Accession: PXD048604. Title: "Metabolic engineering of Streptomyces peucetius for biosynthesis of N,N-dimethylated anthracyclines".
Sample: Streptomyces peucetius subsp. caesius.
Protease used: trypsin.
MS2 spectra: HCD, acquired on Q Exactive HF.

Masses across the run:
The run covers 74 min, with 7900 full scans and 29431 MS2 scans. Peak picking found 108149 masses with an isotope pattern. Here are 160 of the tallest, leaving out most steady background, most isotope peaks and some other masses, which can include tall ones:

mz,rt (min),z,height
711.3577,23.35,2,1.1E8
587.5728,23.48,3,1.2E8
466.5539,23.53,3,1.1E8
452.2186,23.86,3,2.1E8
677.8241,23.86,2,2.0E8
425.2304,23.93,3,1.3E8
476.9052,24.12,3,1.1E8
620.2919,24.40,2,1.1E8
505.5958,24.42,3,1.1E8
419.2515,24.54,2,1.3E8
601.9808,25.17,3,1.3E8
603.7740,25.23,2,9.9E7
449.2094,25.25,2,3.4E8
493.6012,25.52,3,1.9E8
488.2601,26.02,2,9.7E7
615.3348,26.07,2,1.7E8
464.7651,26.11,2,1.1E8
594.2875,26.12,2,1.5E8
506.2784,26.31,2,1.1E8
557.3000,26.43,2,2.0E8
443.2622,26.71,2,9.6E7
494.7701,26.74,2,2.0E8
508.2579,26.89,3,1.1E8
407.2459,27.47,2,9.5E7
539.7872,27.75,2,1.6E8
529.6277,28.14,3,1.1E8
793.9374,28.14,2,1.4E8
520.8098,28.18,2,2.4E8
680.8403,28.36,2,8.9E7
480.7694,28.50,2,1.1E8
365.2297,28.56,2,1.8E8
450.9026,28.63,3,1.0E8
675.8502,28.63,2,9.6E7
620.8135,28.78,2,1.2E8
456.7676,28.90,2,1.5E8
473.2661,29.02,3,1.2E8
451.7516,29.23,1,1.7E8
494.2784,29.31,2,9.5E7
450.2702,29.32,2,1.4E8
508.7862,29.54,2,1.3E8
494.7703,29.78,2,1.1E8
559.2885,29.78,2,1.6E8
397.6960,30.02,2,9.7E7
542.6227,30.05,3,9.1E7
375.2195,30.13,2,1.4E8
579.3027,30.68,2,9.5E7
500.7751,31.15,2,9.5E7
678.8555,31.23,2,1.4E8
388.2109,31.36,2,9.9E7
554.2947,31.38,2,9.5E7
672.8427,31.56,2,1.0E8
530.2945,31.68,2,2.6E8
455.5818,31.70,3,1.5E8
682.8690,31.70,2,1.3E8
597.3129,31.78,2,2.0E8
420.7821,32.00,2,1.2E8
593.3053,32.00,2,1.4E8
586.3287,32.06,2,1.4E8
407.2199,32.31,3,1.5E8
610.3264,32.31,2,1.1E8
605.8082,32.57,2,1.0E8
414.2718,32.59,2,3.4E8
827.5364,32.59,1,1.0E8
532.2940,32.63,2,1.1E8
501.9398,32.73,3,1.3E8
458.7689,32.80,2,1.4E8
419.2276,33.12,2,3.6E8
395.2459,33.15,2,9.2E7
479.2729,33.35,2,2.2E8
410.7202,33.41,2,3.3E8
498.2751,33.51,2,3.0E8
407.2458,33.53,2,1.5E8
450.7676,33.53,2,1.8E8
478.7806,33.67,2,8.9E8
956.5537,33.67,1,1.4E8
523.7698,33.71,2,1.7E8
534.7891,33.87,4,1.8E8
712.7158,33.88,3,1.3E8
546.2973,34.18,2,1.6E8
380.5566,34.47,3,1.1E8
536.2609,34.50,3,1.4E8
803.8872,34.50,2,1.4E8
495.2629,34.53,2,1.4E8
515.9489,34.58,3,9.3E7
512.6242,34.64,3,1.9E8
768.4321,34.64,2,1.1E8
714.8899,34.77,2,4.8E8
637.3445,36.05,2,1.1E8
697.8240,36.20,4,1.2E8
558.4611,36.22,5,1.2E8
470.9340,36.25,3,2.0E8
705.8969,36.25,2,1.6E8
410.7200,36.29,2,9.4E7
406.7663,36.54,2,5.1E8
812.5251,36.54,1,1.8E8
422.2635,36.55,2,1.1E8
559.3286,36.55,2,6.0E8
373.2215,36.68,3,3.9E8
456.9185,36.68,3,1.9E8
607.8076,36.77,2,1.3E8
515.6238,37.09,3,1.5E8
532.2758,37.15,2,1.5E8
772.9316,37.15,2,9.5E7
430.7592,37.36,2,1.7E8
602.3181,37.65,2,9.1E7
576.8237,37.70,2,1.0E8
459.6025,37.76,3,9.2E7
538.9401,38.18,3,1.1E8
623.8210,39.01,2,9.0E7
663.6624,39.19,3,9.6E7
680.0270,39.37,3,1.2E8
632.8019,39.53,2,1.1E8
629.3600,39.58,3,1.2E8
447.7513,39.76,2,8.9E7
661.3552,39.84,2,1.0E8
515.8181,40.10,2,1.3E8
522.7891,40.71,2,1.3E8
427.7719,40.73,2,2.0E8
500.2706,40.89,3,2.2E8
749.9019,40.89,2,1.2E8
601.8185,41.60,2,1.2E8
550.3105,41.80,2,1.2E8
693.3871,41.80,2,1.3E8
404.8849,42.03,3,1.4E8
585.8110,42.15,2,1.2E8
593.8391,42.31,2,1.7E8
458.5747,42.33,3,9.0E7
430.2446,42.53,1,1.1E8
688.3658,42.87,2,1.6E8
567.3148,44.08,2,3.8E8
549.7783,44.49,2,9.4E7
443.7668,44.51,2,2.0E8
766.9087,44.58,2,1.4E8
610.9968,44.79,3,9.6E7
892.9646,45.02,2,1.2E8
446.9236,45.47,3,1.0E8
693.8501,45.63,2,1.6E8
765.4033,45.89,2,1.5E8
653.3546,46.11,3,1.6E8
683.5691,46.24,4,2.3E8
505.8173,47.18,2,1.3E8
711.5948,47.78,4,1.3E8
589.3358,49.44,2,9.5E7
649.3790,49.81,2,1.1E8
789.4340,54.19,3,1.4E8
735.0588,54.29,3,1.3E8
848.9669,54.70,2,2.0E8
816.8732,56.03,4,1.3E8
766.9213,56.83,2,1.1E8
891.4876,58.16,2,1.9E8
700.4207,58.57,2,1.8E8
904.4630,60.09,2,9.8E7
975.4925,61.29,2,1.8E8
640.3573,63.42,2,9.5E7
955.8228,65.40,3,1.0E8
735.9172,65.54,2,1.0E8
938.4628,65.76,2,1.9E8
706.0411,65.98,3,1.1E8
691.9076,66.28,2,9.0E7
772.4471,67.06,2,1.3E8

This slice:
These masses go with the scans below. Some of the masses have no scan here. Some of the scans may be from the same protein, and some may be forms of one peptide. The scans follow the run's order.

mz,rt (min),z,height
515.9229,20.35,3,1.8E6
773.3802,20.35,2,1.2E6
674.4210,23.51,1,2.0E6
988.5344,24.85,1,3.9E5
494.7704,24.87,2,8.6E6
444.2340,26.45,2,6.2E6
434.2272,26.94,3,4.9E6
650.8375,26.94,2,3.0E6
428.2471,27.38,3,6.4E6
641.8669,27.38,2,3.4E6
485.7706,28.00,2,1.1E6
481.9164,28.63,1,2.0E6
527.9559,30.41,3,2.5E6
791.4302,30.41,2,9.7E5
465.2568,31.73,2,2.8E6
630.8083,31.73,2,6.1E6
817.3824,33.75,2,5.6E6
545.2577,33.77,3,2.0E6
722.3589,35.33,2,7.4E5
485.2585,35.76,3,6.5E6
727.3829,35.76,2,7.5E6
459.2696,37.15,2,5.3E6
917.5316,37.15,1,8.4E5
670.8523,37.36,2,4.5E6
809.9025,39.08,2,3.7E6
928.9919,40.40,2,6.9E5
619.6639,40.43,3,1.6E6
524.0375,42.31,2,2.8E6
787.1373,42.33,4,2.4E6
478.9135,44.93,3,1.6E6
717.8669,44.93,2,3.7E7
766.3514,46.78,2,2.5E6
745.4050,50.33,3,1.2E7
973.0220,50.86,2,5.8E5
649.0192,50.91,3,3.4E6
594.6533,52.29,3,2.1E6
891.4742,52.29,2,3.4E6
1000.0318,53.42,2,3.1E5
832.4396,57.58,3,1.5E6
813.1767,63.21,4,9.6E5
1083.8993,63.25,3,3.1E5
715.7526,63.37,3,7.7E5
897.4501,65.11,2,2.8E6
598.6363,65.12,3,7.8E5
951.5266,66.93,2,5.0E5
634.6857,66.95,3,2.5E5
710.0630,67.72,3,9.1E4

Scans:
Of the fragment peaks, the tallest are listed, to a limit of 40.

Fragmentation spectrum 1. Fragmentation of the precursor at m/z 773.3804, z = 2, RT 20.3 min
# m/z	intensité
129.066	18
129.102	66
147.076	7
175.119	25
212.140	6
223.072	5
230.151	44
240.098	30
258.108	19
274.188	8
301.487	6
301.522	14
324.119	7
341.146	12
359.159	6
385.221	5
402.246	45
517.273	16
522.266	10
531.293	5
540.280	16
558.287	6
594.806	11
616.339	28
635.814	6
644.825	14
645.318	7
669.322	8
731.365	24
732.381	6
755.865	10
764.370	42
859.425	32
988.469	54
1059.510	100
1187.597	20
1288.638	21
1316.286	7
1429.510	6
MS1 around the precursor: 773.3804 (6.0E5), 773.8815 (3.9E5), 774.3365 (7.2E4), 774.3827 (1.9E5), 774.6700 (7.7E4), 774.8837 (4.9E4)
Labelled peaks: [(175.119, "y1"), (274.188, "y2"), (402.246, "y3"), (517.273, "y4"), (616.339, "y5"), (731.365, "y6"), (859.425, "y7"), (988.469, "y8"), (1059.510, "y9"), (1187.597, "y10"), (1288.638, "y11"), (644.825, "y11^2+"), (258.108, "b2"), (359.159, "b3"), (558.287, "b5"), (385.221, "y3-17"), (635.814, "y11-18^2+"), (240.098, "b2-18"), (341.146, "b3-18"), (540.280, "b5-18"), (669.322, "b6-18"), (764.370, "precursor-18^2+"), (212.140, "int(TK-18)"), (230.151, "int(TK)")]
Candidate peptides:
1. EQTKAEQDVDQVR - 99%
Source protein: C4-type zinc ribbon domain-containing protein (OGH68_10120, A0ABY6IJV6)

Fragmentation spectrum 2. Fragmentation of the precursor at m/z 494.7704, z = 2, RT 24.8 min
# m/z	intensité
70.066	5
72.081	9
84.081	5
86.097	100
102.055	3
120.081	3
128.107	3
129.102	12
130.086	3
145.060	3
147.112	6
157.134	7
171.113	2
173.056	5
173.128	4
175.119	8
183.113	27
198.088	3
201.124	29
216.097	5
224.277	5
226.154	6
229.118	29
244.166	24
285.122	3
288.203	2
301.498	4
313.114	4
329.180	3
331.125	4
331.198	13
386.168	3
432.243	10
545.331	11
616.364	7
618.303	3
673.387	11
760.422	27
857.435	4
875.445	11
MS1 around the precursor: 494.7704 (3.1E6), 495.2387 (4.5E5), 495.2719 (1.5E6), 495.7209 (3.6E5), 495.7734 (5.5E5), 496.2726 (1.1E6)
Labelled peaks: [(147.112, "y1"), (244.166, "y2"), (331.198, "y3"), (432.243, "y4"), (545.331, "y5"), (616.364, "y6"), (673.387, "y7"), (760.422, "y8"), (875.445, "y9"), (229.118, "b2"), (129.102, "y1-18"), (130.086, "y1-17"), (226.154, "y2-18"), (857.435, "y9-18"), (201.124, "a2"), (145.060, "int(SG)"), (198.088, "int(SGA-18)"), (216.097, "int(SGA)"), (329.180, "int(SGAI)"), (331.125, "int(DSGA)"), (70.066, "immonium P"), (84.081, "immonium K-17"), (86.097, "immonium L/I")]
Candidate peptides:
1. LDSGAITSPK - 99%
Source protein: C4-type zinc ribbon domain-containing protein (OGH68_10120, A0ABY6IJV6)

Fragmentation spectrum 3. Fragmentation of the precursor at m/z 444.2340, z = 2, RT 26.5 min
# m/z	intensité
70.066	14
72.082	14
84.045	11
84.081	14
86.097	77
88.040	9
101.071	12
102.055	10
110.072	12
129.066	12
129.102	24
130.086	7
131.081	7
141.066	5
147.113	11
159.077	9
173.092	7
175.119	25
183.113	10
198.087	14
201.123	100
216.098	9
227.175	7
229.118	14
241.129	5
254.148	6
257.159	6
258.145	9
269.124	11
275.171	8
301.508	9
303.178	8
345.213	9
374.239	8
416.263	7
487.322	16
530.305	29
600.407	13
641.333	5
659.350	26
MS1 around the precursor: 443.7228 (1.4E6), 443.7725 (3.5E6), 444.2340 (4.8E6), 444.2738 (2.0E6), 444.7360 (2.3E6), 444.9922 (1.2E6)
Labelled peaks: [(175.119, "y1"), (303.178, "y2"), (416.263, "y3"), (530.305, "y4"), (659.350, "y5"), (229.118, "b2"), (641.333, "y5-18"), (88.040, "a1"), (201.123, "a2"), (84.045, "immonium E-18"), (86.097, "immonium L/I"), (101.071, "immonium Q"), (102.055, "immonium E")]
Candidate peptides:
1. DLENLQR - 95%
Source protein: C4-type zinc ribbon domain-containing protein (OGH68_10120, A0ABY6IJV6)
Apparently also in the isolation window: AGSAILVQK/2 at m/z 443.77, with b2 129.066, y1 147.113, b3 216.098, y2 275.171, y3 374.239, y4 487.322, y5 600.407

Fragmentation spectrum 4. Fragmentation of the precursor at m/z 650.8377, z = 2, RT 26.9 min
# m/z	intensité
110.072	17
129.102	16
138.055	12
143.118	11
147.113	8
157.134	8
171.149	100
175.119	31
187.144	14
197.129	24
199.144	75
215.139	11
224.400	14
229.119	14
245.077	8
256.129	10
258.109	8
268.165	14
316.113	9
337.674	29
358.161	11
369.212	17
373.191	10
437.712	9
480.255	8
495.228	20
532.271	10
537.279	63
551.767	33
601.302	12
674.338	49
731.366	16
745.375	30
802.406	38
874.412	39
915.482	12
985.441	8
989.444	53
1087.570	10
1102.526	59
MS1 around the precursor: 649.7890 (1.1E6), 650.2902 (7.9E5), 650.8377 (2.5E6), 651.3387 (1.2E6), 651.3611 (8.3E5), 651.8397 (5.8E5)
Labelled peaks: [(175.119, "y1"), (480.255, "y4"), (537.279, "y5"), (674.338, "y6"), (337.674, "y6^2+"), (745.375, "y7"), (373.191, "y7^2+"), (874.412, "y8"), (437.712, "y8^2+"), (989.444, "y9"), (495.228, "y9^2+"), (1102.526, "y10"), (551.767, "y10^2+"), (601.302, "y11^2+"), (199.144, "b2"), (171.149, "a2"), (229.119, "int(LD)"), (245.077, "int(DE)"), (316.113, "int(DEA)"), (358.161, "int(LDE)"), (110.072, "immonium H")]
Candidate peptides:
1. VVLDEAHGAAYR - 99%

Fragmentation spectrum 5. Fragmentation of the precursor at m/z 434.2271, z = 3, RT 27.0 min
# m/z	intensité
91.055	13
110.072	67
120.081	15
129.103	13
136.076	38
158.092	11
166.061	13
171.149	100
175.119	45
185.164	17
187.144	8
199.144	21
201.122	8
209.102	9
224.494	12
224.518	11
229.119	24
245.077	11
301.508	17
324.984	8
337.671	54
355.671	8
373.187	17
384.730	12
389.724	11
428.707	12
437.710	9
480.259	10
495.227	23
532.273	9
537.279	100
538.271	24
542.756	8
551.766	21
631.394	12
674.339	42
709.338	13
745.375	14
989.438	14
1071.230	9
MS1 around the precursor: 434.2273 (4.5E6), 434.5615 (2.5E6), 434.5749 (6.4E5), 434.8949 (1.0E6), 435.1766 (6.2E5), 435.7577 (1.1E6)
The same neutral mass as scan 4, at another charge and at about the same time. The peaks in common include scan 4's y6, y6^2+, y7, y7^2+, y8^2+, y9, y9^2+ and y10^2+.
Labelled peaks: [(175.119, "y1"), (480.259, "y4"), (537.279, "y5"), (674.339, "y6"), (337.671, "y6^2+"), (745.375, "y7"), (373.187, "y7^2+"), (437.710, "y8^2+"), (989.438, "y9"), (495.227, "y9^2+"), (551.766, "y10^2+"), (199.144, "b2"), (158.092, "y1-17"), (428.707, "y8-18^2+"), (542.756, "y10-18^2+"), (171.149, "a2"), (201.122, "int(LD-28)"), (209.102, "int(AH)"), (229.119, "int(LD)"), (245.077, "int(DE)"), (110.072, "immonium H"), (136.076, "immonium Y")]
Candidate peptides:
1. VVLDEAHGAAYR - 99%

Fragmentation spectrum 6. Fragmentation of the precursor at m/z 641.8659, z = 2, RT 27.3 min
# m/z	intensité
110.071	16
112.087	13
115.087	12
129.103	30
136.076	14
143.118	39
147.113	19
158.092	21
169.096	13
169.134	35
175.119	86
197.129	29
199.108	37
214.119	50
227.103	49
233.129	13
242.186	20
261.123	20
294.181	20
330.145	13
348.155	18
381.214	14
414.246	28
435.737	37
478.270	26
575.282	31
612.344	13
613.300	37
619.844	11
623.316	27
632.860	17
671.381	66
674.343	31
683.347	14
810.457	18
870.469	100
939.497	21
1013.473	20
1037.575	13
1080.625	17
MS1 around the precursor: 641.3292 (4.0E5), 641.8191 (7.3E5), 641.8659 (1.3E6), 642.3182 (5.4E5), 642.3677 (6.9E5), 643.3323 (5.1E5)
Labelled peaks: [(175.119, "y1"), (671.381, "y7"), (414.246, "y8^2+"), (214.119, "b2"), (612.344, "b5"), (1037.575, "b10"), (158.092, "y1-17"), (939.497, "y9-17"), (632.860, "precursor-18^2+"), (112.087, "immonium R-17")]
Candidate peptides:
1. VNLERPTAVGAR - 99%
Source protein: Riboflavin synthase (OGH68_05915, A0ABY6I240)

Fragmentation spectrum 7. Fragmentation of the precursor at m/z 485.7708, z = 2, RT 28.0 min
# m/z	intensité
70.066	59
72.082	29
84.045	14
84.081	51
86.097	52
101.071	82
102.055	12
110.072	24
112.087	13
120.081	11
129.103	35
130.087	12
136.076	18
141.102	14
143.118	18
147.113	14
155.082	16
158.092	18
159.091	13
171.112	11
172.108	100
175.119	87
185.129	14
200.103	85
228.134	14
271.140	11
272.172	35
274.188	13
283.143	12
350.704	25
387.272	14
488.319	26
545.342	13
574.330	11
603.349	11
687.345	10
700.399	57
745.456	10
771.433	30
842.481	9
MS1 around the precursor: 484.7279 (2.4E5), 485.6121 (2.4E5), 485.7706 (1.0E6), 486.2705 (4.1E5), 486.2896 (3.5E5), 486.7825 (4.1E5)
Labelled peaks: [(175.119, "y1"), (387.272, "y3"), (488.319, "y4"), (603.349, "y5"), (700.399, "y6"), (350.704, "y6^2+"), (771.433, "y7"), (842.481, "y8"), (200.103, "b2"), (271.140, "b3"), (158.092, "y1-17"), (101.071, "a1"), (172.108, "a2"), (70.066, "immonium P"), (72.082, "immonium V"), (86.097, "immonium L/I"), (112.087, "immonium R-17")]
Candidate peptides:
1. (+57.02)-AAAPDTVLR - 85%
Source protein: C4-type zinc ribbon domain-containing protein (OGH68_10120, A0ABY6IJV6)

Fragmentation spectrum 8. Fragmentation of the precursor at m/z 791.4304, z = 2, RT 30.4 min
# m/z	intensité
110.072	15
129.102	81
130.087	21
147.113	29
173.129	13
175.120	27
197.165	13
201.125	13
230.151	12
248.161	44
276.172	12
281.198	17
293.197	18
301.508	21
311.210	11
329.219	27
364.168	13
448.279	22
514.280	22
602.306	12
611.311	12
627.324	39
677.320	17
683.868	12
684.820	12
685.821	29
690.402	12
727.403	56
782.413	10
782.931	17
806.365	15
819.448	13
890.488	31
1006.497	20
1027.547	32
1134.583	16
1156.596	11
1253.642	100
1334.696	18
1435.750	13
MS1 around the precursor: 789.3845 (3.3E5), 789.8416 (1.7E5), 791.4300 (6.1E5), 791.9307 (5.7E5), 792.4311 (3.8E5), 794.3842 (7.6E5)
Labelled peaks: [(147.113, "y1"), (248.161, "y2"), (448.279, "y4"), (690.402, "y6"), (819.448, "y7"), (890.488, "y8"), (1027.547, "y9"), (514.280, "y9^2+"), (1156.596, "y10"), (1253.642, "y11"), (627.324, "y11^2+"), (683.868, "y12^2+"), (329.219, "b3"), (1134.583, "b10"), (611.311, "b11^2+"), (1334.696, "b12"), (1435.750, "b13"), (129.102, "y1-18"), (130.087, "y1-17"), (230.151, "y2-18"), (311.210, "b3-18"), (602.306, "b11-18^2+"), (173.129, "int(SL-28)"), (201.125, "int(SL)"), (110.072, "immonium H")]
Candidate peptides:
1. KSLPEHAEIESLTK - 99%
Source protein: C4-type zinc ribbon domain-containing protein (OGH68_10120, A0ABY6IJV6)

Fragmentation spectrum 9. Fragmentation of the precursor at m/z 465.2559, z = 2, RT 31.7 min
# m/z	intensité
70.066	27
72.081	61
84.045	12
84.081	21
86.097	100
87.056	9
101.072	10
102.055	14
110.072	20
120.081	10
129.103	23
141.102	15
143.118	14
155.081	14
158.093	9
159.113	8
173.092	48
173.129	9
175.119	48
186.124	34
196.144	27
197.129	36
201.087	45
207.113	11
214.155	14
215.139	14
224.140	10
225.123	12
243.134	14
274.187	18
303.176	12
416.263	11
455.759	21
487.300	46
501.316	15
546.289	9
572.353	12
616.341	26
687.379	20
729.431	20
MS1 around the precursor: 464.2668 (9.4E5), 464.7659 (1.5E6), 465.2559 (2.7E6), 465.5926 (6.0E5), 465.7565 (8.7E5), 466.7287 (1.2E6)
Labelled peaks: [(175.119, "y1"), (303.176, "y3"), (416.263, "y4"), (487.300, "y5"), (616.341, "y6"), (729.431, "y7"), (201.087, "b2"), (158.093, "y1-17"), (173.092, "a2"), (215.139, "int(EL-28)"), (225.123, "int(EL-18)"), (243.134, "int(EL)"), (84.045, "immonium E-18"), (86.097, "immonium L/I"), (102.055, "immonium E")]
Candidate peptides:
1. AELEALGAR - 99%

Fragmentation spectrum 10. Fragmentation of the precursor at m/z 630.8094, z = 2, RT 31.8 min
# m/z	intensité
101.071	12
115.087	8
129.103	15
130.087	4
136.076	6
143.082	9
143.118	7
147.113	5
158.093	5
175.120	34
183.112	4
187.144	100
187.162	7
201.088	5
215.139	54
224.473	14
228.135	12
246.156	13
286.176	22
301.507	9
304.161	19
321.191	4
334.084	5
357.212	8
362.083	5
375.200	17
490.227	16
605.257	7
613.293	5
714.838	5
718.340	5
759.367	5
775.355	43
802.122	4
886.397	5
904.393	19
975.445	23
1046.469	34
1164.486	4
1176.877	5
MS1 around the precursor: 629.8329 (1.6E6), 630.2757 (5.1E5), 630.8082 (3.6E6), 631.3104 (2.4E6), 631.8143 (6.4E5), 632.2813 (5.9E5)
Labelled peaks: [(175.120, "y1"), (304.161, "y2"), (375.200, "y3"), (490.227, "y4"), (605.257, "y5"), (718.340, "y6"), (775.355, "y7"), (904.393, "y8"), (975.445, "y9"), (1046.469, "y10"), (215.139, "b2"), (286.176, "b3"), (357.212, "b4"), (158.093, "y1-17"), (886.397, "y8-18"), (187.144, "a2"), (115.087, "int(AA-28)"), (143.082, "int(AA)"), (201.088, "int(AE)")]
Candidate peptides:
1. TLAAEGLDDAER - 99%

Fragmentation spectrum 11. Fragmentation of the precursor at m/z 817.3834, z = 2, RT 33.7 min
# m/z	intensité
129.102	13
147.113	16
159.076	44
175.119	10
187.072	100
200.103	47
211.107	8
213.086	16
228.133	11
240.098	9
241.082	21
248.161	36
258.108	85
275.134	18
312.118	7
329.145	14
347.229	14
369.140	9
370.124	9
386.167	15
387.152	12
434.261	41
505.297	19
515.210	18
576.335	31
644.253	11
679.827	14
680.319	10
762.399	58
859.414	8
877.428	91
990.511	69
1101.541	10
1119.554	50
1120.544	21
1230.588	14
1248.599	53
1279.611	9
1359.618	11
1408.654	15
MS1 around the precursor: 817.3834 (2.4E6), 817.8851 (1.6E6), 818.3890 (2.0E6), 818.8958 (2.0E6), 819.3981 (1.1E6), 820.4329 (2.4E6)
Labelled peaks: [(147.113, "y1"), (248.161, "y2"), (347.229, "y3"), (434.261, "y4"), (505.297, "y5"), (576.335, "y6"), (762.399, "y8"), (877.428, "y9"), (990.511, "y10"), (1119.554, "y11"), (1248.599, "y12"), (187.072, "b2"), (258.108, "b3"), (386.167, "b4"), (515.210, "b5"), (644.253, "b6"), (129.102, "y1-18"), (859.414, "y9-18"), (1101.541, "y11-18"), (1230.588, "y12-18"), (1359.618, "y13-17"), (679.827, "y13-18^2+"), (680.319, "y13-17^2+"), (240.098, "b3-18"), (369.140, "b4-17"), (159.076, "a2"), (200.103, "int(AQ)"), (329.145, "int(AQE)"), (387.152, "int(QEE)")]
Candidate peptides:
1. DAAQEEIDGEAASVTK - 99%
Source protein: C4-type zinc ribbon domain-containing protein (OGH68_10120, A0ABY6IJV6)

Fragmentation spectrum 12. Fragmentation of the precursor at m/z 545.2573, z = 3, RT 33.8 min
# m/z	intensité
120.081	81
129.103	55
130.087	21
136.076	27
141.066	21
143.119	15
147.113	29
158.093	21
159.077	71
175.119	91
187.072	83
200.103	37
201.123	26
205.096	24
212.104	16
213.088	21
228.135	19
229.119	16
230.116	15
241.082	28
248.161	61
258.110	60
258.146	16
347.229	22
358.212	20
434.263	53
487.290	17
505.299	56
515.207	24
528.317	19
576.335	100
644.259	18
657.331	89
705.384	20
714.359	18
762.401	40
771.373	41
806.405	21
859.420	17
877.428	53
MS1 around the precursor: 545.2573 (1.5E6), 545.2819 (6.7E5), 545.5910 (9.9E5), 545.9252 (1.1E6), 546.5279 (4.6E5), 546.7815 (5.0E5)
Same neutral mass as scan 11, in a different charge state and at about the same time. The peaks in common include scan 11's y1, y2, y3, y4, y5, y6, y8 and y9.
Labelled peaks: [(147.113, "y1"), (248.161, "y2"), (347.229, "y3"), (434.263, "y4"), (505.299, "y5"), (576.335, "y6"), (705.384, "y7"), (762.401, "y8"), (877.428, "y9"), (187.072, "b2"), (258.110, "b3"), (515.207, "b5"), (644.259, "b6"), (129.103, "y1-18"), (130.087, "y1-17"), (487.290, "y5-18"), (859.420, "y9-18"), (159.077, "a2"), (230.116, "a3"), (200.103, "int(AQ)"), (201.123, "int(VT)"), (229.119, "int(ID)"), (258.146, "int(ASV)")]
Candidate peptides:
1. DAAQEEIDGEAASVTK - 99%
Source protein: C4-type zinc ribbon domain-containing protein (OGH68_10120, A0ABY6IJV6)

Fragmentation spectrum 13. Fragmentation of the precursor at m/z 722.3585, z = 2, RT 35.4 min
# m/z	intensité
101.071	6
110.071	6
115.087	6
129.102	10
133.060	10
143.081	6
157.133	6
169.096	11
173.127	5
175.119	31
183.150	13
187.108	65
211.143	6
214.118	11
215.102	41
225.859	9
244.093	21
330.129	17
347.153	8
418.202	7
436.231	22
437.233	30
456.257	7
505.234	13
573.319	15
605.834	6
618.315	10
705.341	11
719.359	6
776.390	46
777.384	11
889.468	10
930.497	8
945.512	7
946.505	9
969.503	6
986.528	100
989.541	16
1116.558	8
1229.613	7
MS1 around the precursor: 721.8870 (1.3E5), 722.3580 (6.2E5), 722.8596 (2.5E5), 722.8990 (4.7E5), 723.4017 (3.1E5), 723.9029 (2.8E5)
Labelled peaks: [(175.119, "y1"), (418.202, "y4"), (505.234, "y5"), (618.315, "y6"), (719.359, "y7"), (776.390, "y8"), (889.468, "y9"), (986.528, "y10"), (1229.613, "y12"), (215.102, "b2"), (330.129, "b3"), (436.231, "y9-18^2+"), (969.503, "y10-17"), (187.108, "a2"), (183.150, "int(PI-28)"), (211.143, "int(PI)"), (244.093, "int(DQ)"), (101.071, "immonium Q")]
Candidate peptides:
1. DVDQPIGTLSGGER - 99%
Source protein: ATP-binding cassette domain-containing protein (OGH68_30690, A0ABY6IEG1)

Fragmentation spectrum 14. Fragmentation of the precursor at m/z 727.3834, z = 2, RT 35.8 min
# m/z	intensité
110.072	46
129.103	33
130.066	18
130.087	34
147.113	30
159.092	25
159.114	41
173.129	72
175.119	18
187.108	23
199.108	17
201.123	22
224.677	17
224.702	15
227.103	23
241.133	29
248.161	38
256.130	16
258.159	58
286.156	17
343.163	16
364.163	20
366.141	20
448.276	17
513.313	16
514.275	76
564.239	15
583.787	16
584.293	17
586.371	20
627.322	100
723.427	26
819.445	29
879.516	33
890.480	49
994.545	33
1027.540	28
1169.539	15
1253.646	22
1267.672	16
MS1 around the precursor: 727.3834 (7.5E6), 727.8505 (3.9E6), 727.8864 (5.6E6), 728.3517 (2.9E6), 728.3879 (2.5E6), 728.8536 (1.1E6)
Against scan 8, this peptide measures about 128.09 Da lighter. Shared peaks include scan 8's y2, y4, y7, y8, y9, y9^2+, y11 and y11^2+. Moved by the same mass: scan 8's b3 to 201.123 (b2 here).
Labelled peaks: [(147.113, "y1"), (248.161, "y2"), (448.276, "y4"), (819.445, "y7"), (890.480, "y8"), (1027.540, "y9"), (514.275, "y9^2+"), (1253.646, "y11"), (627.322, "y11^2+"), (201.123, "b2"), (129.103, "y1-18"), (130.087, "y1-17"), (173.129, "a2"), (199.108, "int(PE-28)"), (227.103, "int(PE)"), (364.163, "int(PEH)"), (564.239, "int(PEHAE)"), (110.072, "immonium H")]
Candidate peptides:
1. SLPEHAEIESLTK - 99%
Source protein: C4-type zinc ribbon domain-containing protein (OGH68_10120, A0ABY6IJV6)

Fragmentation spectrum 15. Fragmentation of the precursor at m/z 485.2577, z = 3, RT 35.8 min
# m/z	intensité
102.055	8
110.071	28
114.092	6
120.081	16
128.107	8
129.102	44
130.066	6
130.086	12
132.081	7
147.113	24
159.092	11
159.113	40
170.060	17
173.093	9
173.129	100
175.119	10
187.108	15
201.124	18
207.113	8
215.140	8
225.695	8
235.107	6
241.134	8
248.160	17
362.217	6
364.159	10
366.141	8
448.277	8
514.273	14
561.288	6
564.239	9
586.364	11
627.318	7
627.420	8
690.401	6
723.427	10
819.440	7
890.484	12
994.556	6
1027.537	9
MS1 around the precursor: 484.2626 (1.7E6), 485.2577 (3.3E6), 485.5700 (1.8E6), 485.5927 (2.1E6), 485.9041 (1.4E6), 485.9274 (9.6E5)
Same neutral mass as scan 14, in a different charge state and at about the same time. The peaks in common include that scan's y1, y2, y4, y7, y8, y9, y9^2+ and y11^2+.
Labelled peaks: [(147.113, "y1"), (248.160, "y2"), (448.277, "y4"), (690.401, "y6"), (819.440, "y7"), (890.484, "y8"), (1027.537, "y9"), (514.273, "y9^2+"), (627.318, "y11^2+"), (201.124, "b2"), (129.102, "y1-18"), (130.086, "y1-17"), (173.129, "a2"), (215.140, "int(LT)"), (364.159, "int(PEH)"), (564.239, "int(PEHAE)"), (102.055, "immonium E"), (110.071, "immonium H")]
Candidate peptides:
1. SLPEHAEIESLTK - 99%
Source protein: C4-type zinc ribbon domain-containing protein (OGH68_10120, A0ABY6IJV6)

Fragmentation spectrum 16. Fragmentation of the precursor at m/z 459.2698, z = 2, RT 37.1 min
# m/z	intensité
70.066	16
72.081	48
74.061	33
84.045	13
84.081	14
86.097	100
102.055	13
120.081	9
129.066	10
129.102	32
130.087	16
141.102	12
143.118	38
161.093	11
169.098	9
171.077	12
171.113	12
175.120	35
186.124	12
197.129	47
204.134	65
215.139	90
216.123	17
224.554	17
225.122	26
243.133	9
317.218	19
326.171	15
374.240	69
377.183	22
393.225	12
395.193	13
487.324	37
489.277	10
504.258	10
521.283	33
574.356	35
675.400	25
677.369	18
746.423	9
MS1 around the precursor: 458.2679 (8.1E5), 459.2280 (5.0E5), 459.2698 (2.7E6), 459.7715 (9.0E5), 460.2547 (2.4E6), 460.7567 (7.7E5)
Labelled peaks: [(204.134, "y2"), (317.218, "y3"), (574.356, "y6"), (215.139, "b2"), (129.102, "y1-18"), (130.087, "y1-17"), (186.124, "y2-18"), (197.129, "b2-18"), (326.171, "b3-18"), (74.061, "a1"), (143.118, "int(LG-28)"), (171.113, "int(LG)"), (225.122, "int(IE-18)"), (243.133, "int(IE)"), (72.081, "immonium V"), (84.045, "immonium E-18"), (84.081, "immonium K-17"), (86.097, "immonium L/I"), (102.055, "immonium E")]
Candidate peptides:
1. TIEGVTLGK - 95%

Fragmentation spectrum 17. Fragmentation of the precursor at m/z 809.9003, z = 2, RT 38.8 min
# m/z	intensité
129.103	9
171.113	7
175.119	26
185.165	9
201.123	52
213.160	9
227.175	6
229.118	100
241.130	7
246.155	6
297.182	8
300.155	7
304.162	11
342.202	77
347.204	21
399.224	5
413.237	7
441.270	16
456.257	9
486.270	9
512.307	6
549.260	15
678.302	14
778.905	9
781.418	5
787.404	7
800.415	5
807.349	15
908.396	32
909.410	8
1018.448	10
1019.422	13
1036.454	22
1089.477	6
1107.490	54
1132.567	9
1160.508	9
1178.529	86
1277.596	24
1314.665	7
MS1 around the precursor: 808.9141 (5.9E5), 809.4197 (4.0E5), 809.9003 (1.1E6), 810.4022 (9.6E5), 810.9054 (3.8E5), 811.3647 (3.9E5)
Labelled peaks: [(175.119, "y1"), (246.155, "y2"), (347.204, "y3"), (549.260, "y5"), (678.302, "y6"), (807.349, "y7"), (908.396, "y8"), (1036.454, "y9"), (1107.490, "y10"), (1178.529, "y11"), (1277.596, "y12"), (229.118, "b2"), (342.202, "b3"), (441.270, "b4"), (512.307, "b5"), (1018.448, "y9-18"), (1019.422, "y9-17"), (1089.477, "y10-18"), (1160.508, "y11-18"), (201.123, "a2"), (171.113, "int(VA)"), (185.165, "int(LV-28)"), (213.160, "int(LV)"), (227.175, "int(LL)")]
Candidate peptides:
1. DLLVAAQTEESDTAR - 99%
Source protein: C4-type zinc ribbon domain-containing protein (OGH68_10120, A0ABY6IJV6)

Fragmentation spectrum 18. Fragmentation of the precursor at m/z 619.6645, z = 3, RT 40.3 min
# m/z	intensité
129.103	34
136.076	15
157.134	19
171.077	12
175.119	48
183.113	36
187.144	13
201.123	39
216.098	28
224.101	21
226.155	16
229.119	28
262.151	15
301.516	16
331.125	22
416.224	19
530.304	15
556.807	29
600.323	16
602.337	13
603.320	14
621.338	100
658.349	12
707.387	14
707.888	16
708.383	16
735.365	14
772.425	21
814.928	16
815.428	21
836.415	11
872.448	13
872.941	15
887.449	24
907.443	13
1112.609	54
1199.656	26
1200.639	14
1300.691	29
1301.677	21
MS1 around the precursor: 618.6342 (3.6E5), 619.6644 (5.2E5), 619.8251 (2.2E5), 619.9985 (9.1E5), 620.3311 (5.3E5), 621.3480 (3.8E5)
Relative to scan 2, this peptide measures about 868.45 Da heavier. Shared peaks include scan 2's b2. Moved by the same mass: scan 2's y2 to 1112.609 (y9 here), y4 to 1300.691 (y11 here).
Labelled peaks: [(175.119, "y1"), (530.304, "y4"), (772.425, "y6"), (887.449, "y7"), (1112.609, "y9"), (556.807, "y9^2+"), (600.323, "y10^2+"), (1300.691, "y11"), (707.387, "y12^2+"), (814.928, "y15^2+"), (872.448, "y16^2+"), (229.119, "b2"), (658.349, "b7"), (201.123, "a2"), (216.098, "int(SGA)"), (226.155, "int(PK)"), (331.125, "int(DSGA)"), (707.888, "y12^2+ iso1"), (708.383, "y12^2+ iso2"), (815.428, "y15^2+ iso1")]
Candidate peptides:
1. LDSGAITSPKDLENLQR - 99%
Source protein: C4-type zinc ribbon domain-containing protein (OGH68_10120, A0ABY6IJV6)

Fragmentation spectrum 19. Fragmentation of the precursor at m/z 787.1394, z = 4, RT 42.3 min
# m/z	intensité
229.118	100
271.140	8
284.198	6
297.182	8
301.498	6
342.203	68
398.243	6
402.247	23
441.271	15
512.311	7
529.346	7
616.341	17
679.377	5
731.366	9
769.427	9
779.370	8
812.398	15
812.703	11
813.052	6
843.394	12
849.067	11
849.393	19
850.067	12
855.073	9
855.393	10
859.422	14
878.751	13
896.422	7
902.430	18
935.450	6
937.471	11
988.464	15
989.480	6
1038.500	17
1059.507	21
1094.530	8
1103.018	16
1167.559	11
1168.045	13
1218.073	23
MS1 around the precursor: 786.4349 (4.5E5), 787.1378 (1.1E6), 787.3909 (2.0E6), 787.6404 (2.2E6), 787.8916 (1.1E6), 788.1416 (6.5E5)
Compared with scan 17, this peptide measures about 1526.74 Da heavier. Recurring here: scan 17's b2, b3, b4 and b5.
Labelled peaks: [(402.247, "y3"), (616.341, "y5"), (731.366, "y6"), (859.422, "y7"), (988.464, "y8"), (1059.507, "y9"), (937.471, "y16^2+"), (1038.500, "y18^2+"), (1103.018, "y19^2+"), (1167.559, "y20^2+"), (1218.073, "y21^2+"), (855.073, "y22^3+"), (878.751, "y23^3+"), (902.430, "y24^3+"), (935.450, "y25^3+"), (229.118, "b2"), (342.203, "b3"), (441.271, "b4"), (512.311, "b5"), (1094.530, "y19-17^2+"), (271.140, "int(AAQ)"), (284.198, "int(LVA)")]
Candidate peptides:
1. DLLVAAQTEESDTAREQTKAEQDVDQVR - 99%
Source protein: C4-type zinc ribbon domain-containing protein (OGH68_10120, A0ABY6IJV6)

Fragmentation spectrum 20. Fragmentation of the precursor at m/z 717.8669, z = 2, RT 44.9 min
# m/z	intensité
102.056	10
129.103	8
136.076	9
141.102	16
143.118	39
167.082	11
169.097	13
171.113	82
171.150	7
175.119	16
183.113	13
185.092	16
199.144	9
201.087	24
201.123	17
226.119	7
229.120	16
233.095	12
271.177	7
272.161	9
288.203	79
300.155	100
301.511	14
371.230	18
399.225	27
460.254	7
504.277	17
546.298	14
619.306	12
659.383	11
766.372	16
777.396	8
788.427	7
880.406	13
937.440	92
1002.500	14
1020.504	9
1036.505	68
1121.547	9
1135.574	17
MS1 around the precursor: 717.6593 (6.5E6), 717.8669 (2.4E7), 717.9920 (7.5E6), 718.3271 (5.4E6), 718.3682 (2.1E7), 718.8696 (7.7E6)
Labelled peaks: [(175.119, "y1"), (288.203, "y2"), (504.277, "y4"), (619.306, "y5"), (766.372, "y6"), (937.440, "y8"), (1036.505, "y9"), (1135.574, "y10"), (171.113, "b2"), (300.155, "b3"), (399.225, "b4"), (271.177, "y2-17"), (143.118, "a2"), (272.161, "a3"), (371.230, "a4"), (171.150, "int(VV-28)"), (199.144, "int(VV)"), (201.087, "int(AE)"), (201.123, "int(EV-28)"), (229.120, "int(EV)"), (102.056, "immonium E")]
Candidate peptides:
1. VAEVVGNFDTDLR - 99%

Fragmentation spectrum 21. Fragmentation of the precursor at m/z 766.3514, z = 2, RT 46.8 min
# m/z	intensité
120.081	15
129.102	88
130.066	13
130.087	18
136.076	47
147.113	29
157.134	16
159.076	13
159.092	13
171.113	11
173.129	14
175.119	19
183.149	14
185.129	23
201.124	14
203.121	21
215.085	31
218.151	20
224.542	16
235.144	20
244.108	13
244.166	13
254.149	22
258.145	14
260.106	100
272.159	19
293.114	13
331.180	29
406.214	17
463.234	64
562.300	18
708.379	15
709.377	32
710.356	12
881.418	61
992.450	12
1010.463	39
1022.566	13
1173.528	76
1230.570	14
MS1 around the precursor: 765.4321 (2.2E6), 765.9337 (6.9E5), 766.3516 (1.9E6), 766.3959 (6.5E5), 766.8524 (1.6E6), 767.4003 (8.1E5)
Labelled peaks: [(147.113, "y1"), (218.151, "y2"), (406.214, "y4"), (463.234, "y5"), (562.300, "y6"), (709.377, "y7"), (881.418, "y9"), (1010.463, "y10"), (1173.528, "y11"), (260.106, "b3"), (129.102, "y1-18"), (130.087, "y1-17"), (201.124, "y2-17"), (331.180, "y3-18"), (992.450, "y10-18"), (293.114, "int(YE)"), (120.081, "immonium F"), (136.076, "immonium Y")]
Candidate peptides:
1. AGMVYEGDFVGGMAK - 99%

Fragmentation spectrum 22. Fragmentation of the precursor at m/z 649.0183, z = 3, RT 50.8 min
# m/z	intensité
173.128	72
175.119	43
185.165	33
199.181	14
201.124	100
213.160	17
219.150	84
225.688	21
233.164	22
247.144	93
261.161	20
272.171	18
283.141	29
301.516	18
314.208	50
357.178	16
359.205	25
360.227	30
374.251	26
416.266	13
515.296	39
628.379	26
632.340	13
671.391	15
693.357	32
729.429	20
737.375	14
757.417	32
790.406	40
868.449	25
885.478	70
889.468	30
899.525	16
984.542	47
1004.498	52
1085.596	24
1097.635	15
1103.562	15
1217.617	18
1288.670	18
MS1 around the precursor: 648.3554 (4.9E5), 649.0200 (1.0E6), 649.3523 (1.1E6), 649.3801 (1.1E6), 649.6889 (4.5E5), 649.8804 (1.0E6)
Labelled peaks: [(175.119, "y1"), (374.251, "y3"), (790.406, "y7"), (889.468, "y8"), (1004.498, "y9"), (1103.562, "y10"), (1217.617, "y11"), (1288.670, "y12"), (693.357, "y13^2+"), (247.144, "b2"), (360.227, "b3"), (219.150, "a2"), (283.141, "int(PAN)")]
Candidate peptides:
1. VFLLSPANVDVTAEDKAR - 99%
Source protein: Cell division protein SepF (sepF, A0ABY6I3R4)
Apparently also in the isolation window: SLLVQELGVSPR/2 at m/z 649.38, with b2 201.124, y2 272.171, b3 314.208, y3 359.205, y5 515.296, y6 628.379, y7 757.417, y8 885.478, y9 984.542, y10 1097.635

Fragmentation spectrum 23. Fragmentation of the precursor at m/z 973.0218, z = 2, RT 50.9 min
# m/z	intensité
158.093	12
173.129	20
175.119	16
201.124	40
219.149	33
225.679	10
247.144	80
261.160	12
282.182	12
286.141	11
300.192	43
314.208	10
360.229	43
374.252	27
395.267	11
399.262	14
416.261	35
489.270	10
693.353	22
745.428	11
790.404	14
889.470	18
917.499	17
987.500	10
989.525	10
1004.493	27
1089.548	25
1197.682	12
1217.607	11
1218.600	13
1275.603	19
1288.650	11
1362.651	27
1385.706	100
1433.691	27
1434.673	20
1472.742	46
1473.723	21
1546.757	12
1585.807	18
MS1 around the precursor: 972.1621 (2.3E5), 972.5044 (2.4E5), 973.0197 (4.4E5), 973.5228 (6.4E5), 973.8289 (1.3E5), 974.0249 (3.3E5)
Same neutral mass as scan 22, at another charge and at about the same time. The peaks in common include that scan's y1, y3, y7, y8, y9, y11, y12 and y13^2+.
Labelled peaks: [(175.119, "y1"), (374.252, "y3"), (489.270, "y4"), (790.404, "y7"), (889.470, "y8"), (1004.493, "y9"), (1217.607, "y11"), (1288.650, "y12"), (1385.706, "y13"), (693.353, "y13^2+"), (1472.742, "y14"), (1585.807, "y15"), (247.144, "b2"), (360.229, "b3"), (158.093, "y1-17"), (219.149, "a2"), (173.129, "int(LS-28)"), (201.124, "int(LS)"), (261.160, "int(FL)"), (314.208, "int(LLS)"), (1218.600, "y11 iso1")]
Candidate peptides:
1. VFLLSPANVDVTAEDKAR - 99%
Source protein: Cell division protein SepF (sepF, A0ABY6I3R4)

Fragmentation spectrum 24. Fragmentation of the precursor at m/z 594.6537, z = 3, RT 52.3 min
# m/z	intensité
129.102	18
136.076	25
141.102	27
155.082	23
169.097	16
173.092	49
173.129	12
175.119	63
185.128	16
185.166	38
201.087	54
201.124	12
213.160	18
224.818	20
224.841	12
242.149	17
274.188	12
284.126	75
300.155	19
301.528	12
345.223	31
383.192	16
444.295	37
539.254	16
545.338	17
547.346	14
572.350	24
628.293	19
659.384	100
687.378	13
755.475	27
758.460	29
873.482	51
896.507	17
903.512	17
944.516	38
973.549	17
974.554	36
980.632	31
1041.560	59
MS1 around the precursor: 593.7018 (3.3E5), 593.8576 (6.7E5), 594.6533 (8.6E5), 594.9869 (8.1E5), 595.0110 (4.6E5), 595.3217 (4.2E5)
Labelled peaks: [(175.119, "y1"), (274.188, "y2"), (345.223, "y3"), (444.295, "y4"), (572.350, "y5"), (659.384, "y6"), (758.460, "y7"), (873.482, "y8"), (944.516, "y9"), (1041.560, "y10"), (201.087, "b2"), (628.293, "b7"), (173.092, "a2"), (141.102, "int(PA-28)"), (169.097, "int(PA)"), (185.128, "int(LA)"), (242.149, "int(LAG)"), (284.126, "int(PAD)"), (300.155, "int(ADL)"), (383.192, "int(PADV)")]
Candidate peptides:
1. AEADLAGLPADVSQVAVR - 99%

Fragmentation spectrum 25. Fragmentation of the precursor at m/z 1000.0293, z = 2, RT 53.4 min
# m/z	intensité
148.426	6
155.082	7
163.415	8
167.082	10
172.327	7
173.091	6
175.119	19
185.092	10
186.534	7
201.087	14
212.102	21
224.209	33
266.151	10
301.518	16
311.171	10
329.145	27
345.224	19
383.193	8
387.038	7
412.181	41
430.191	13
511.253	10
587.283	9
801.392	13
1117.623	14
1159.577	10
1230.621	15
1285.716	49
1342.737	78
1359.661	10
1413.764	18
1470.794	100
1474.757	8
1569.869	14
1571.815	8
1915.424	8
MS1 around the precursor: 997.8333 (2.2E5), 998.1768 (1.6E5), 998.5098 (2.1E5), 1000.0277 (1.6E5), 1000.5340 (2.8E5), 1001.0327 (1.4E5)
Labelled peaks: [(175.119, "y1"), (345.224, "y3"), (1117.623, "y11"), (1285.716, "y13"), (1342.737, "y14"), (1413.764, "y15"), (1470.794, "y16"), (1569.869, "y17"), (201.087, "b2"), (329.145, "b3"), (430.191, "b4"), (412.181, "b4-18"), (511.253, "b5-18"), (173.091, "a2"), (155.082, "int(GP)")]
Candidate peptides:
1. AEQTVGAGPASSETAALLGIR - 99%

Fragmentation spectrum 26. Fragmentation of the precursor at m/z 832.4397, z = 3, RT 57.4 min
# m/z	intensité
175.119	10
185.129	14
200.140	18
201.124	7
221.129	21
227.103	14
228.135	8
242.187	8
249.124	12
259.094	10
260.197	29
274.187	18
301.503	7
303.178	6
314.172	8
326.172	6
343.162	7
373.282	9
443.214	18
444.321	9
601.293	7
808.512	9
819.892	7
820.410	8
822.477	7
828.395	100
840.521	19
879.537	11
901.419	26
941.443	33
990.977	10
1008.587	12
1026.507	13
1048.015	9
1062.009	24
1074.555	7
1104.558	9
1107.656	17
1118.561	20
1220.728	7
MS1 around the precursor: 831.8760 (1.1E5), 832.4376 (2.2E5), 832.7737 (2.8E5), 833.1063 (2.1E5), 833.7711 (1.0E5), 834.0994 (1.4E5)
Labelled peaks: [(260.197, "y2"), (373.282, "y3"), (444.321, "y4"), (840.521, "y8"), (901.419, "b7"), (601.293, "b10^2+"), (828.395, "b14^2+"), (941.443, "b16^2+"), (990.977, "b17^2+"), (1026.507, "b18^2+"), (1062.009, "b19^2+"), (1118.561, "b20^2+"), (242.187, "y2-18"), (185.129, "int(AL)"), (227.103, "int(PE)"), (326.172, "int(LDP)")]
Candidate peptides:
1. RGFYVYDSGRPELDPEVAALLK - 90%

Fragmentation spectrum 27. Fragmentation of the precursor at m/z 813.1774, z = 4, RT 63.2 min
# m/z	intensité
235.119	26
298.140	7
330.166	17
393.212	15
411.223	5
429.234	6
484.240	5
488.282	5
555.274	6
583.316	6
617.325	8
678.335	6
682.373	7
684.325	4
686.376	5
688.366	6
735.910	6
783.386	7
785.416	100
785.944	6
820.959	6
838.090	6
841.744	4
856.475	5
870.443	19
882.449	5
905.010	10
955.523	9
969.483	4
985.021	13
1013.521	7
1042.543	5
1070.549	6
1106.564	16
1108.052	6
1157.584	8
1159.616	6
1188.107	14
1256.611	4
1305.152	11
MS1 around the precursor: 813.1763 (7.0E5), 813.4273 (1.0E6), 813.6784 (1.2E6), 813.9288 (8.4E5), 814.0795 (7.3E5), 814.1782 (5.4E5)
Labelled peaks: [(686.376, "y12^2+"), (735.910, "y13^2+"), (820.959, "y15^2+"), (856.475, "y16^2+"), (905.010, "y17^2+"), (985.021, "y18^2+"), (1042.543, "y19^2+"), (1106.564, "y21^2+"), (1188.107, "y22^2+"), (1256.611, "y23^2+"), (838.090, "y23^3+"), (1305.152, "y24^2+"), (870.443, "y24^3+"), (429.234, "b4"), (411.223, "b4-18"), (330.166, "int(SEL)")]
Candidate peptides:
1. IVSELVPHYGADC(+57.02)PAAVVAMASRPEELVLR - 90%
Apparently also in the isolation window: AEPTGVEVVTADLSDGIPAEIAER/3 at m/z 813.75, with b3 298.140, y4 488.282, b6 555.274, y5 617.325, b7 684.325, y6 688.366, b8 783.386, y7 785.416, y9 955.523, y10 1070.549, y11 1157.584

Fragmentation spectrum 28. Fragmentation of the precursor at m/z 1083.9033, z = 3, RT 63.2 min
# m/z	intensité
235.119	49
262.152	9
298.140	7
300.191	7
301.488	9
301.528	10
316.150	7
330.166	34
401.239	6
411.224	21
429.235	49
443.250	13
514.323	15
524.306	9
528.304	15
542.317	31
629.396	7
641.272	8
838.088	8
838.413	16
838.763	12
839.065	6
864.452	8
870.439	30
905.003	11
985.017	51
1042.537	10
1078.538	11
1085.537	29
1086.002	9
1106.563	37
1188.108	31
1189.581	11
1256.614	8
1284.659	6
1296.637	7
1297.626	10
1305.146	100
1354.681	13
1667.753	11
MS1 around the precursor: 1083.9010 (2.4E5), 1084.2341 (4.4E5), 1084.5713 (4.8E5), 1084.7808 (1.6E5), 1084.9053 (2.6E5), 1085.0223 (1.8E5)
Same neutral mass as scan 27, in a different charge state and at about the same time. Recurring here: scan 27's b4, y17^2+, y18^2+, y19^2+, y21^2+, y23^2+ and y24^2+.
Labelled peaks: [(629.396, "y5"), (905.003, "y17^2+"), (985.017, "y18^2+"), (1042.537, "y19^2+"), (1106.563, "y21^2+"), (1256.614, "y23^2+"), (1305.146, "y24^2+"), (1354.681, "y25^2+"), (300.191, "b3"), (429.235, "b4"), (542.317, "b5"), (1296.637, "y24-17^2+"), (411.224, "b4-18"), (524.306, "b5-18"), (1189.581, "b23-17^2+"), (401.239, "a4"), (514.323, "a5"), (235.119, "int(PH)"), (298.140, "int(VSE-18)"), (316.150, "int(VSE)"), (330.166, "int(SEL)")]
Candidate peptides:
1. IVSELVPHYGADC(+57.02)PAAVVAMASRPEELVLR - 90%

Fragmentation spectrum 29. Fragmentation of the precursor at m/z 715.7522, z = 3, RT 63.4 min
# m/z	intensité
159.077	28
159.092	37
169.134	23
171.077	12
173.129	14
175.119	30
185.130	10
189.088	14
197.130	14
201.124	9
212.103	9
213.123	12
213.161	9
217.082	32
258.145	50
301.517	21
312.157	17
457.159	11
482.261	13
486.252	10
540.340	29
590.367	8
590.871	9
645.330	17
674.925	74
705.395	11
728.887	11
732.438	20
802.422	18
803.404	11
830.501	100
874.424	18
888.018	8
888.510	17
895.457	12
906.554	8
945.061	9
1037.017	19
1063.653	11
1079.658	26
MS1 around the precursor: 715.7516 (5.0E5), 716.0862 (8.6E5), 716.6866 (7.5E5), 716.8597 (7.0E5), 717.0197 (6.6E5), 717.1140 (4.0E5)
Labelled peaks: [(175.119, "y1"), (540.340, "y10^2+"), (674.925, "y13^2+"), (732.438, "y14^2+"), (830.501, "y16^2+"), (888.018, "y17^2+"), (159.077, "b2"), (258.145, "b3"), (486.252, "b5"), (169.134, "int(PV-28)"), (173.129, "int(LS-28)"), (197.130, "int(PV)"), (201.124, "int(LS)"), (213.161, "int(VL)"), (312.157, "int(DPV)"), (482.261, "int(PVDGL)")]
Candidate peptides:
1. TGVLDPVDGLVPVAAPLSIRR - 90%

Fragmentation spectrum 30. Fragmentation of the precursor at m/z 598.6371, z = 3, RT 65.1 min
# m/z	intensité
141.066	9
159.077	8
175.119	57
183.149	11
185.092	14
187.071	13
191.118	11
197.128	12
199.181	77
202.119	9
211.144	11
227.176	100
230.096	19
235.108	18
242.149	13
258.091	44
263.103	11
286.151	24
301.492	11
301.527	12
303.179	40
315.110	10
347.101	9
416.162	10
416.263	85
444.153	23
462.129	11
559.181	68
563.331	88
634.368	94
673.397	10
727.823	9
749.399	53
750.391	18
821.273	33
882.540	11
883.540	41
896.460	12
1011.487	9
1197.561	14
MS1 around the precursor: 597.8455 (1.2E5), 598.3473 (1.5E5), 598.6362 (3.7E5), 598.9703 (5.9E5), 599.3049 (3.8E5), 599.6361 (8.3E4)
Labelled peaks: [(175.119, "y1"), (303.179, "y2"), (416.263, "y3"), (563.331, "y4"), (634.368, "y5"), (749.399, "y6"), (896.460, "y7"), (1011.487, "y8"), (1197.561, "y10"), (727.823, "y12^2+"), (227.176, "b2"), (286.151, "y2-17"), (199.181, "a2"), (159.077, "int(GE-28)"), (183.149, "int(LP-28)"), (187.071, "int(GE)"), (211.144, "int(LP)"), (230.096, "int(PC(+57.02)-28)"), (235.108, "int(DF-28)"), (242.149, "int(LQ)"), (258.091, "int(PC(+57.02))"), (263.103, "int(DF)"), (315.110, "int(PC(+57.02)G)"), (347.101, "int(C(+57.02)GE)"), (444.153, "int(PC(+57.02)GE)"), (462.129, "int(C(+57.02)GED)"), (559.181, "int(PC(+57.02)GED)")]
Candidate peptides:
1. LLLPC(+57.02)GEDFDAFLQR - 99%

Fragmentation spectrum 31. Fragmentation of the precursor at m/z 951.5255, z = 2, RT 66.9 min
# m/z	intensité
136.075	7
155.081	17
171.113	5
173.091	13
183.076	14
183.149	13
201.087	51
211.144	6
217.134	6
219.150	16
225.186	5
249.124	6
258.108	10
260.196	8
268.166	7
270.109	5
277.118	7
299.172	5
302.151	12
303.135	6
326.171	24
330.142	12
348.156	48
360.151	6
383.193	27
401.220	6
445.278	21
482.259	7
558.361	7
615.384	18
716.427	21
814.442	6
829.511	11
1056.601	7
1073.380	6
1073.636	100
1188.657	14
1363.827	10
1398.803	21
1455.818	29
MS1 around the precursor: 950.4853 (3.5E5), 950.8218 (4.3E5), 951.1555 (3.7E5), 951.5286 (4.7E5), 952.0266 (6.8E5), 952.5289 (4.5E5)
Labelled peaks: [(260.196, "y2"), (445.278, "y4"), (558.361, "y5"), (615.384, "y6"), (716.427, "y7"), (829.511, "y8"), (1073.636, "y10"), (1188.657, "y11"), (1398.803, "y13"), (1455.818, "y14"), (201.087, "b2"), (348.156, "b3"), (1056.601, "y10-17"), (183.076, "b2-18"), (330.142, "b3-18"), (173.091, "a2"), (155.081, "int(GP)"), (171.113, "int(GI)"), (183.149, "int(PL-28)"), (211.144, "int(PL)"), (268.166, "int(GPL)"), (299.172, "int(IGQ)"), (326.171, "int(PLD)"), (383.193, "int(GPLD)"), (401.220, "int(FVGP)")]
Candidate peptides:
1. EAFVGPLDPFLTGIGQLK - 99%

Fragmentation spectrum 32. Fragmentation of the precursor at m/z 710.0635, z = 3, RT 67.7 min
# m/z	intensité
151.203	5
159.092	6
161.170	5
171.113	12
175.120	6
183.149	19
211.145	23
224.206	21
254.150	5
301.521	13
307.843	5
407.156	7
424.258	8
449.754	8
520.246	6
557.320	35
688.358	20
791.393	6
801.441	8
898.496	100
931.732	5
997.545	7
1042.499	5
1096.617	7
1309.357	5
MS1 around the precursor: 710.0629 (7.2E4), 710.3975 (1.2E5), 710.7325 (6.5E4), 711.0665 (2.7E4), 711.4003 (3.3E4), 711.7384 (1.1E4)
Labelled peaks: [(175.120, "y1"), (557.320, "y4"), (688.358, "y5"), (801.441, "y6"), (898.496, "y7"), (449.754, "y7^2+"), (1096.617, "y9"), (171.113, "b2"), (424.258, "b5-18"), (183.149, "int(PL-28)"), (211.145, "int(PL)"), (407.156, "int(YQD)"), (159.092, "immonium W")]
Candidate peptides:
1. GIATVYQDLAVVPLMPVWR - 90%
Source protein: ATP-binding cassette domain-containing protein (OGH68_30690, A0ABY6IEG1)

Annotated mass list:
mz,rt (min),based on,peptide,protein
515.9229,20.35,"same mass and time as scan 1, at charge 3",EQTKAEQDVDQVR,C4-type zinc ribbon domain-containing protein (A0ABY6IJV6)
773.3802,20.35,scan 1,EQTKAEQDVDQVR,C4-type zinc ribbon domain-containing protein (A0ABY6IJV6)
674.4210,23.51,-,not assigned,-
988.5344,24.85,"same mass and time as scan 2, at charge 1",LDSGAITSPK,C4-type zinc ribbon domain-containing protein (A0ABY6IJV6)
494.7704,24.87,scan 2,LDSGAITSPK,C4-type zinc ribbon domain-containing protein (A0ABY6IJV6)
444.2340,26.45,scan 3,DLENLQR,C4-type zinc ribbon domain-containing protein (A0ABY6IJV6)
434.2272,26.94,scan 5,VVLDEAHGAAYR,-
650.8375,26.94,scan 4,VVLDEAHGAAYR,-
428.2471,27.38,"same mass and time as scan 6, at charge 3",VNLERPTAVGAR,Riboflavin synthase (A0ABY6I240)
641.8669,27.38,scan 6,VNLERPTAVGAR,Riboflavin synthase (A0ABY6I240)
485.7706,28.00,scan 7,(+57.02)-AAAPDTVLR,C4-type zinc ribbon domain-containing protein (A0ABY6IJV6)
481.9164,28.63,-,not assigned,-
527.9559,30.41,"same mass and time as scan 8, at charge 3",KSLPEHAEIESLTK,C4-type zinc ribbon domain-containing protein (A0ABY6IJV6)
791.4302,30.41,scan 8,KSLPEHAEIESLTK,C4-type zinc ribbon domain-containing protein (A0ABY6IJV6)
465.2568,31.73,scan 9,AELEALGAR,-
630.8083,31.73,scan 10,TLAAEGLDDAER,-
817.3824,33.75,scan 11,DAAQEEIDGEAASVTK,C4-type zinc ribbon domain-containing protein (A0ABY6IJV6)
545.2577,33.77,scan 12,DAAQEEIDGEAASVTK,C4-type zinc ribbon domain-containing protein (A0ABY6IJV6)
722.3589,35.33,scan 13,DVDQPIGTLSGGER,ATP-binding cassette domain-containing protein (A0ABY6IEG1)
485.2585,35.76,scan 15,SLPEHAEIESLTK,C4-type zinc ribbon domain-containing protein (A0ABY6IJV6)
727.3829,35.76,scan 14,SLPEHAEIESLTK,C4-type zinc ribbon domain-containing protein (A0ABY6IJV6)
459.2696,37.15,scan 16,TIEGVTLGK,-
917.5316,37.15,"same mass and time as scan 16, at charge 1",TIEGVTLGK,-
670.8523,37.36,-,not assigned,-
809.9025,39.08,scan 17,DLLVAAQTEESDTAR,C4-type zinc ribbon domain-containing protein (A0ABY6IJV6)
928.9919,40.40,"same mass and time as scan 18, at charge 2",LDSGAITSPKDLENLQR,C4-type zinc ribbon domain-containing protein (A0ABY6IJV6)
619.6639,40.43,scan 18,LDSGAITSPKDLENLQR,C4-type zinc ribbon domain-containing protein (A0ABY6IJV6)
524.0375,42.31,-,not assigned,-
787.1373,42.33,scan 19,DLLVAAQTEESDTAREQTKAEQDVDQVR,C4-type zinc ribbon domain-containing protein (A0ABY6IJV6)
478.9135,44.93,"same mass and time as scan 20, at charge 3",VAEVVGNFDTDLR,-
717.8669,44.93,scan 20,VAEVVGNFDTDLR,-
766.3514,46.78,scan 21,AGMVYEGDFVGGMAK,-
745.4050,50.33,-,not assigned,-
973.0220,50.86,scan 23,VFLLSPANVDVTAEDKAR,sepF
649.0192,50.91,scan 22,VFLLSPANVDVTAEDKAR,sepF
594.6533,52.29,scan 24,AEADLAGLPADVSQVAVR,-
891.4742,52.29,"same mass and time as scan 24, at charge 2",AEADLAGLPADVSQVAVR,-
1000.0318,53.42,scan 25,AEQTVGAGPASSETAALLGIR,-
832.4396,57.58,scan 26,RGFYVYDSGRPELDPEVAALLK,-
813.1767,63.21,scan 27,IVSELVPHYGADC(+57.02)PAAVVAMASRPEELVLR,-
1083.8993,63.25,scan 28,IVSELVPHYGADC(+57.02)PAAVVAMASRPEELVLR,-
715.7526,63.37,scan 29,TGVLDPVDGLVPVAAPLSIRR,-
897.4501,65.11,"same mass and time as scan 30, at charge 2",LLLPC(+57.02)GEDFDAFLQR,-
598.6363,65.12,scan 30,LLLPC(+57.02)GEDFDAFLQR,-
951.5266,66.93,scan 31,EAFVGPLDPFLTGIGQLK,-
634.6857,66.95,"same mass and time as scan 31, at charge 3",EAFVGPLDPFLTGIGQLK,-
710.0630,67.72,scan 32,GIATVYQDLAVVPLMPVWR,ATP-binding cassette domain-containing protein (A0ABY6IEG1)

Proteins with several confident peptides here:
- Scans 1, 2, 3, 7, 8, 11, 12, 14, 15, 17, 18 and 19: 10 peptides of C4-type zinc ribbon domain-containing protein (OGH68_10120, A0ABY6IJV6). These scans cover residues 29-42, 49-76, 86-102, 154-169 and 223-231 of its 247 residues.
- Scans 13 and 32: 2 peptides of ATP-binding cassette domain-containing protein (OGH68_30690, A0ABY6IEG1). These scans cover residues 80-98 and 138-151 of its 275 residues.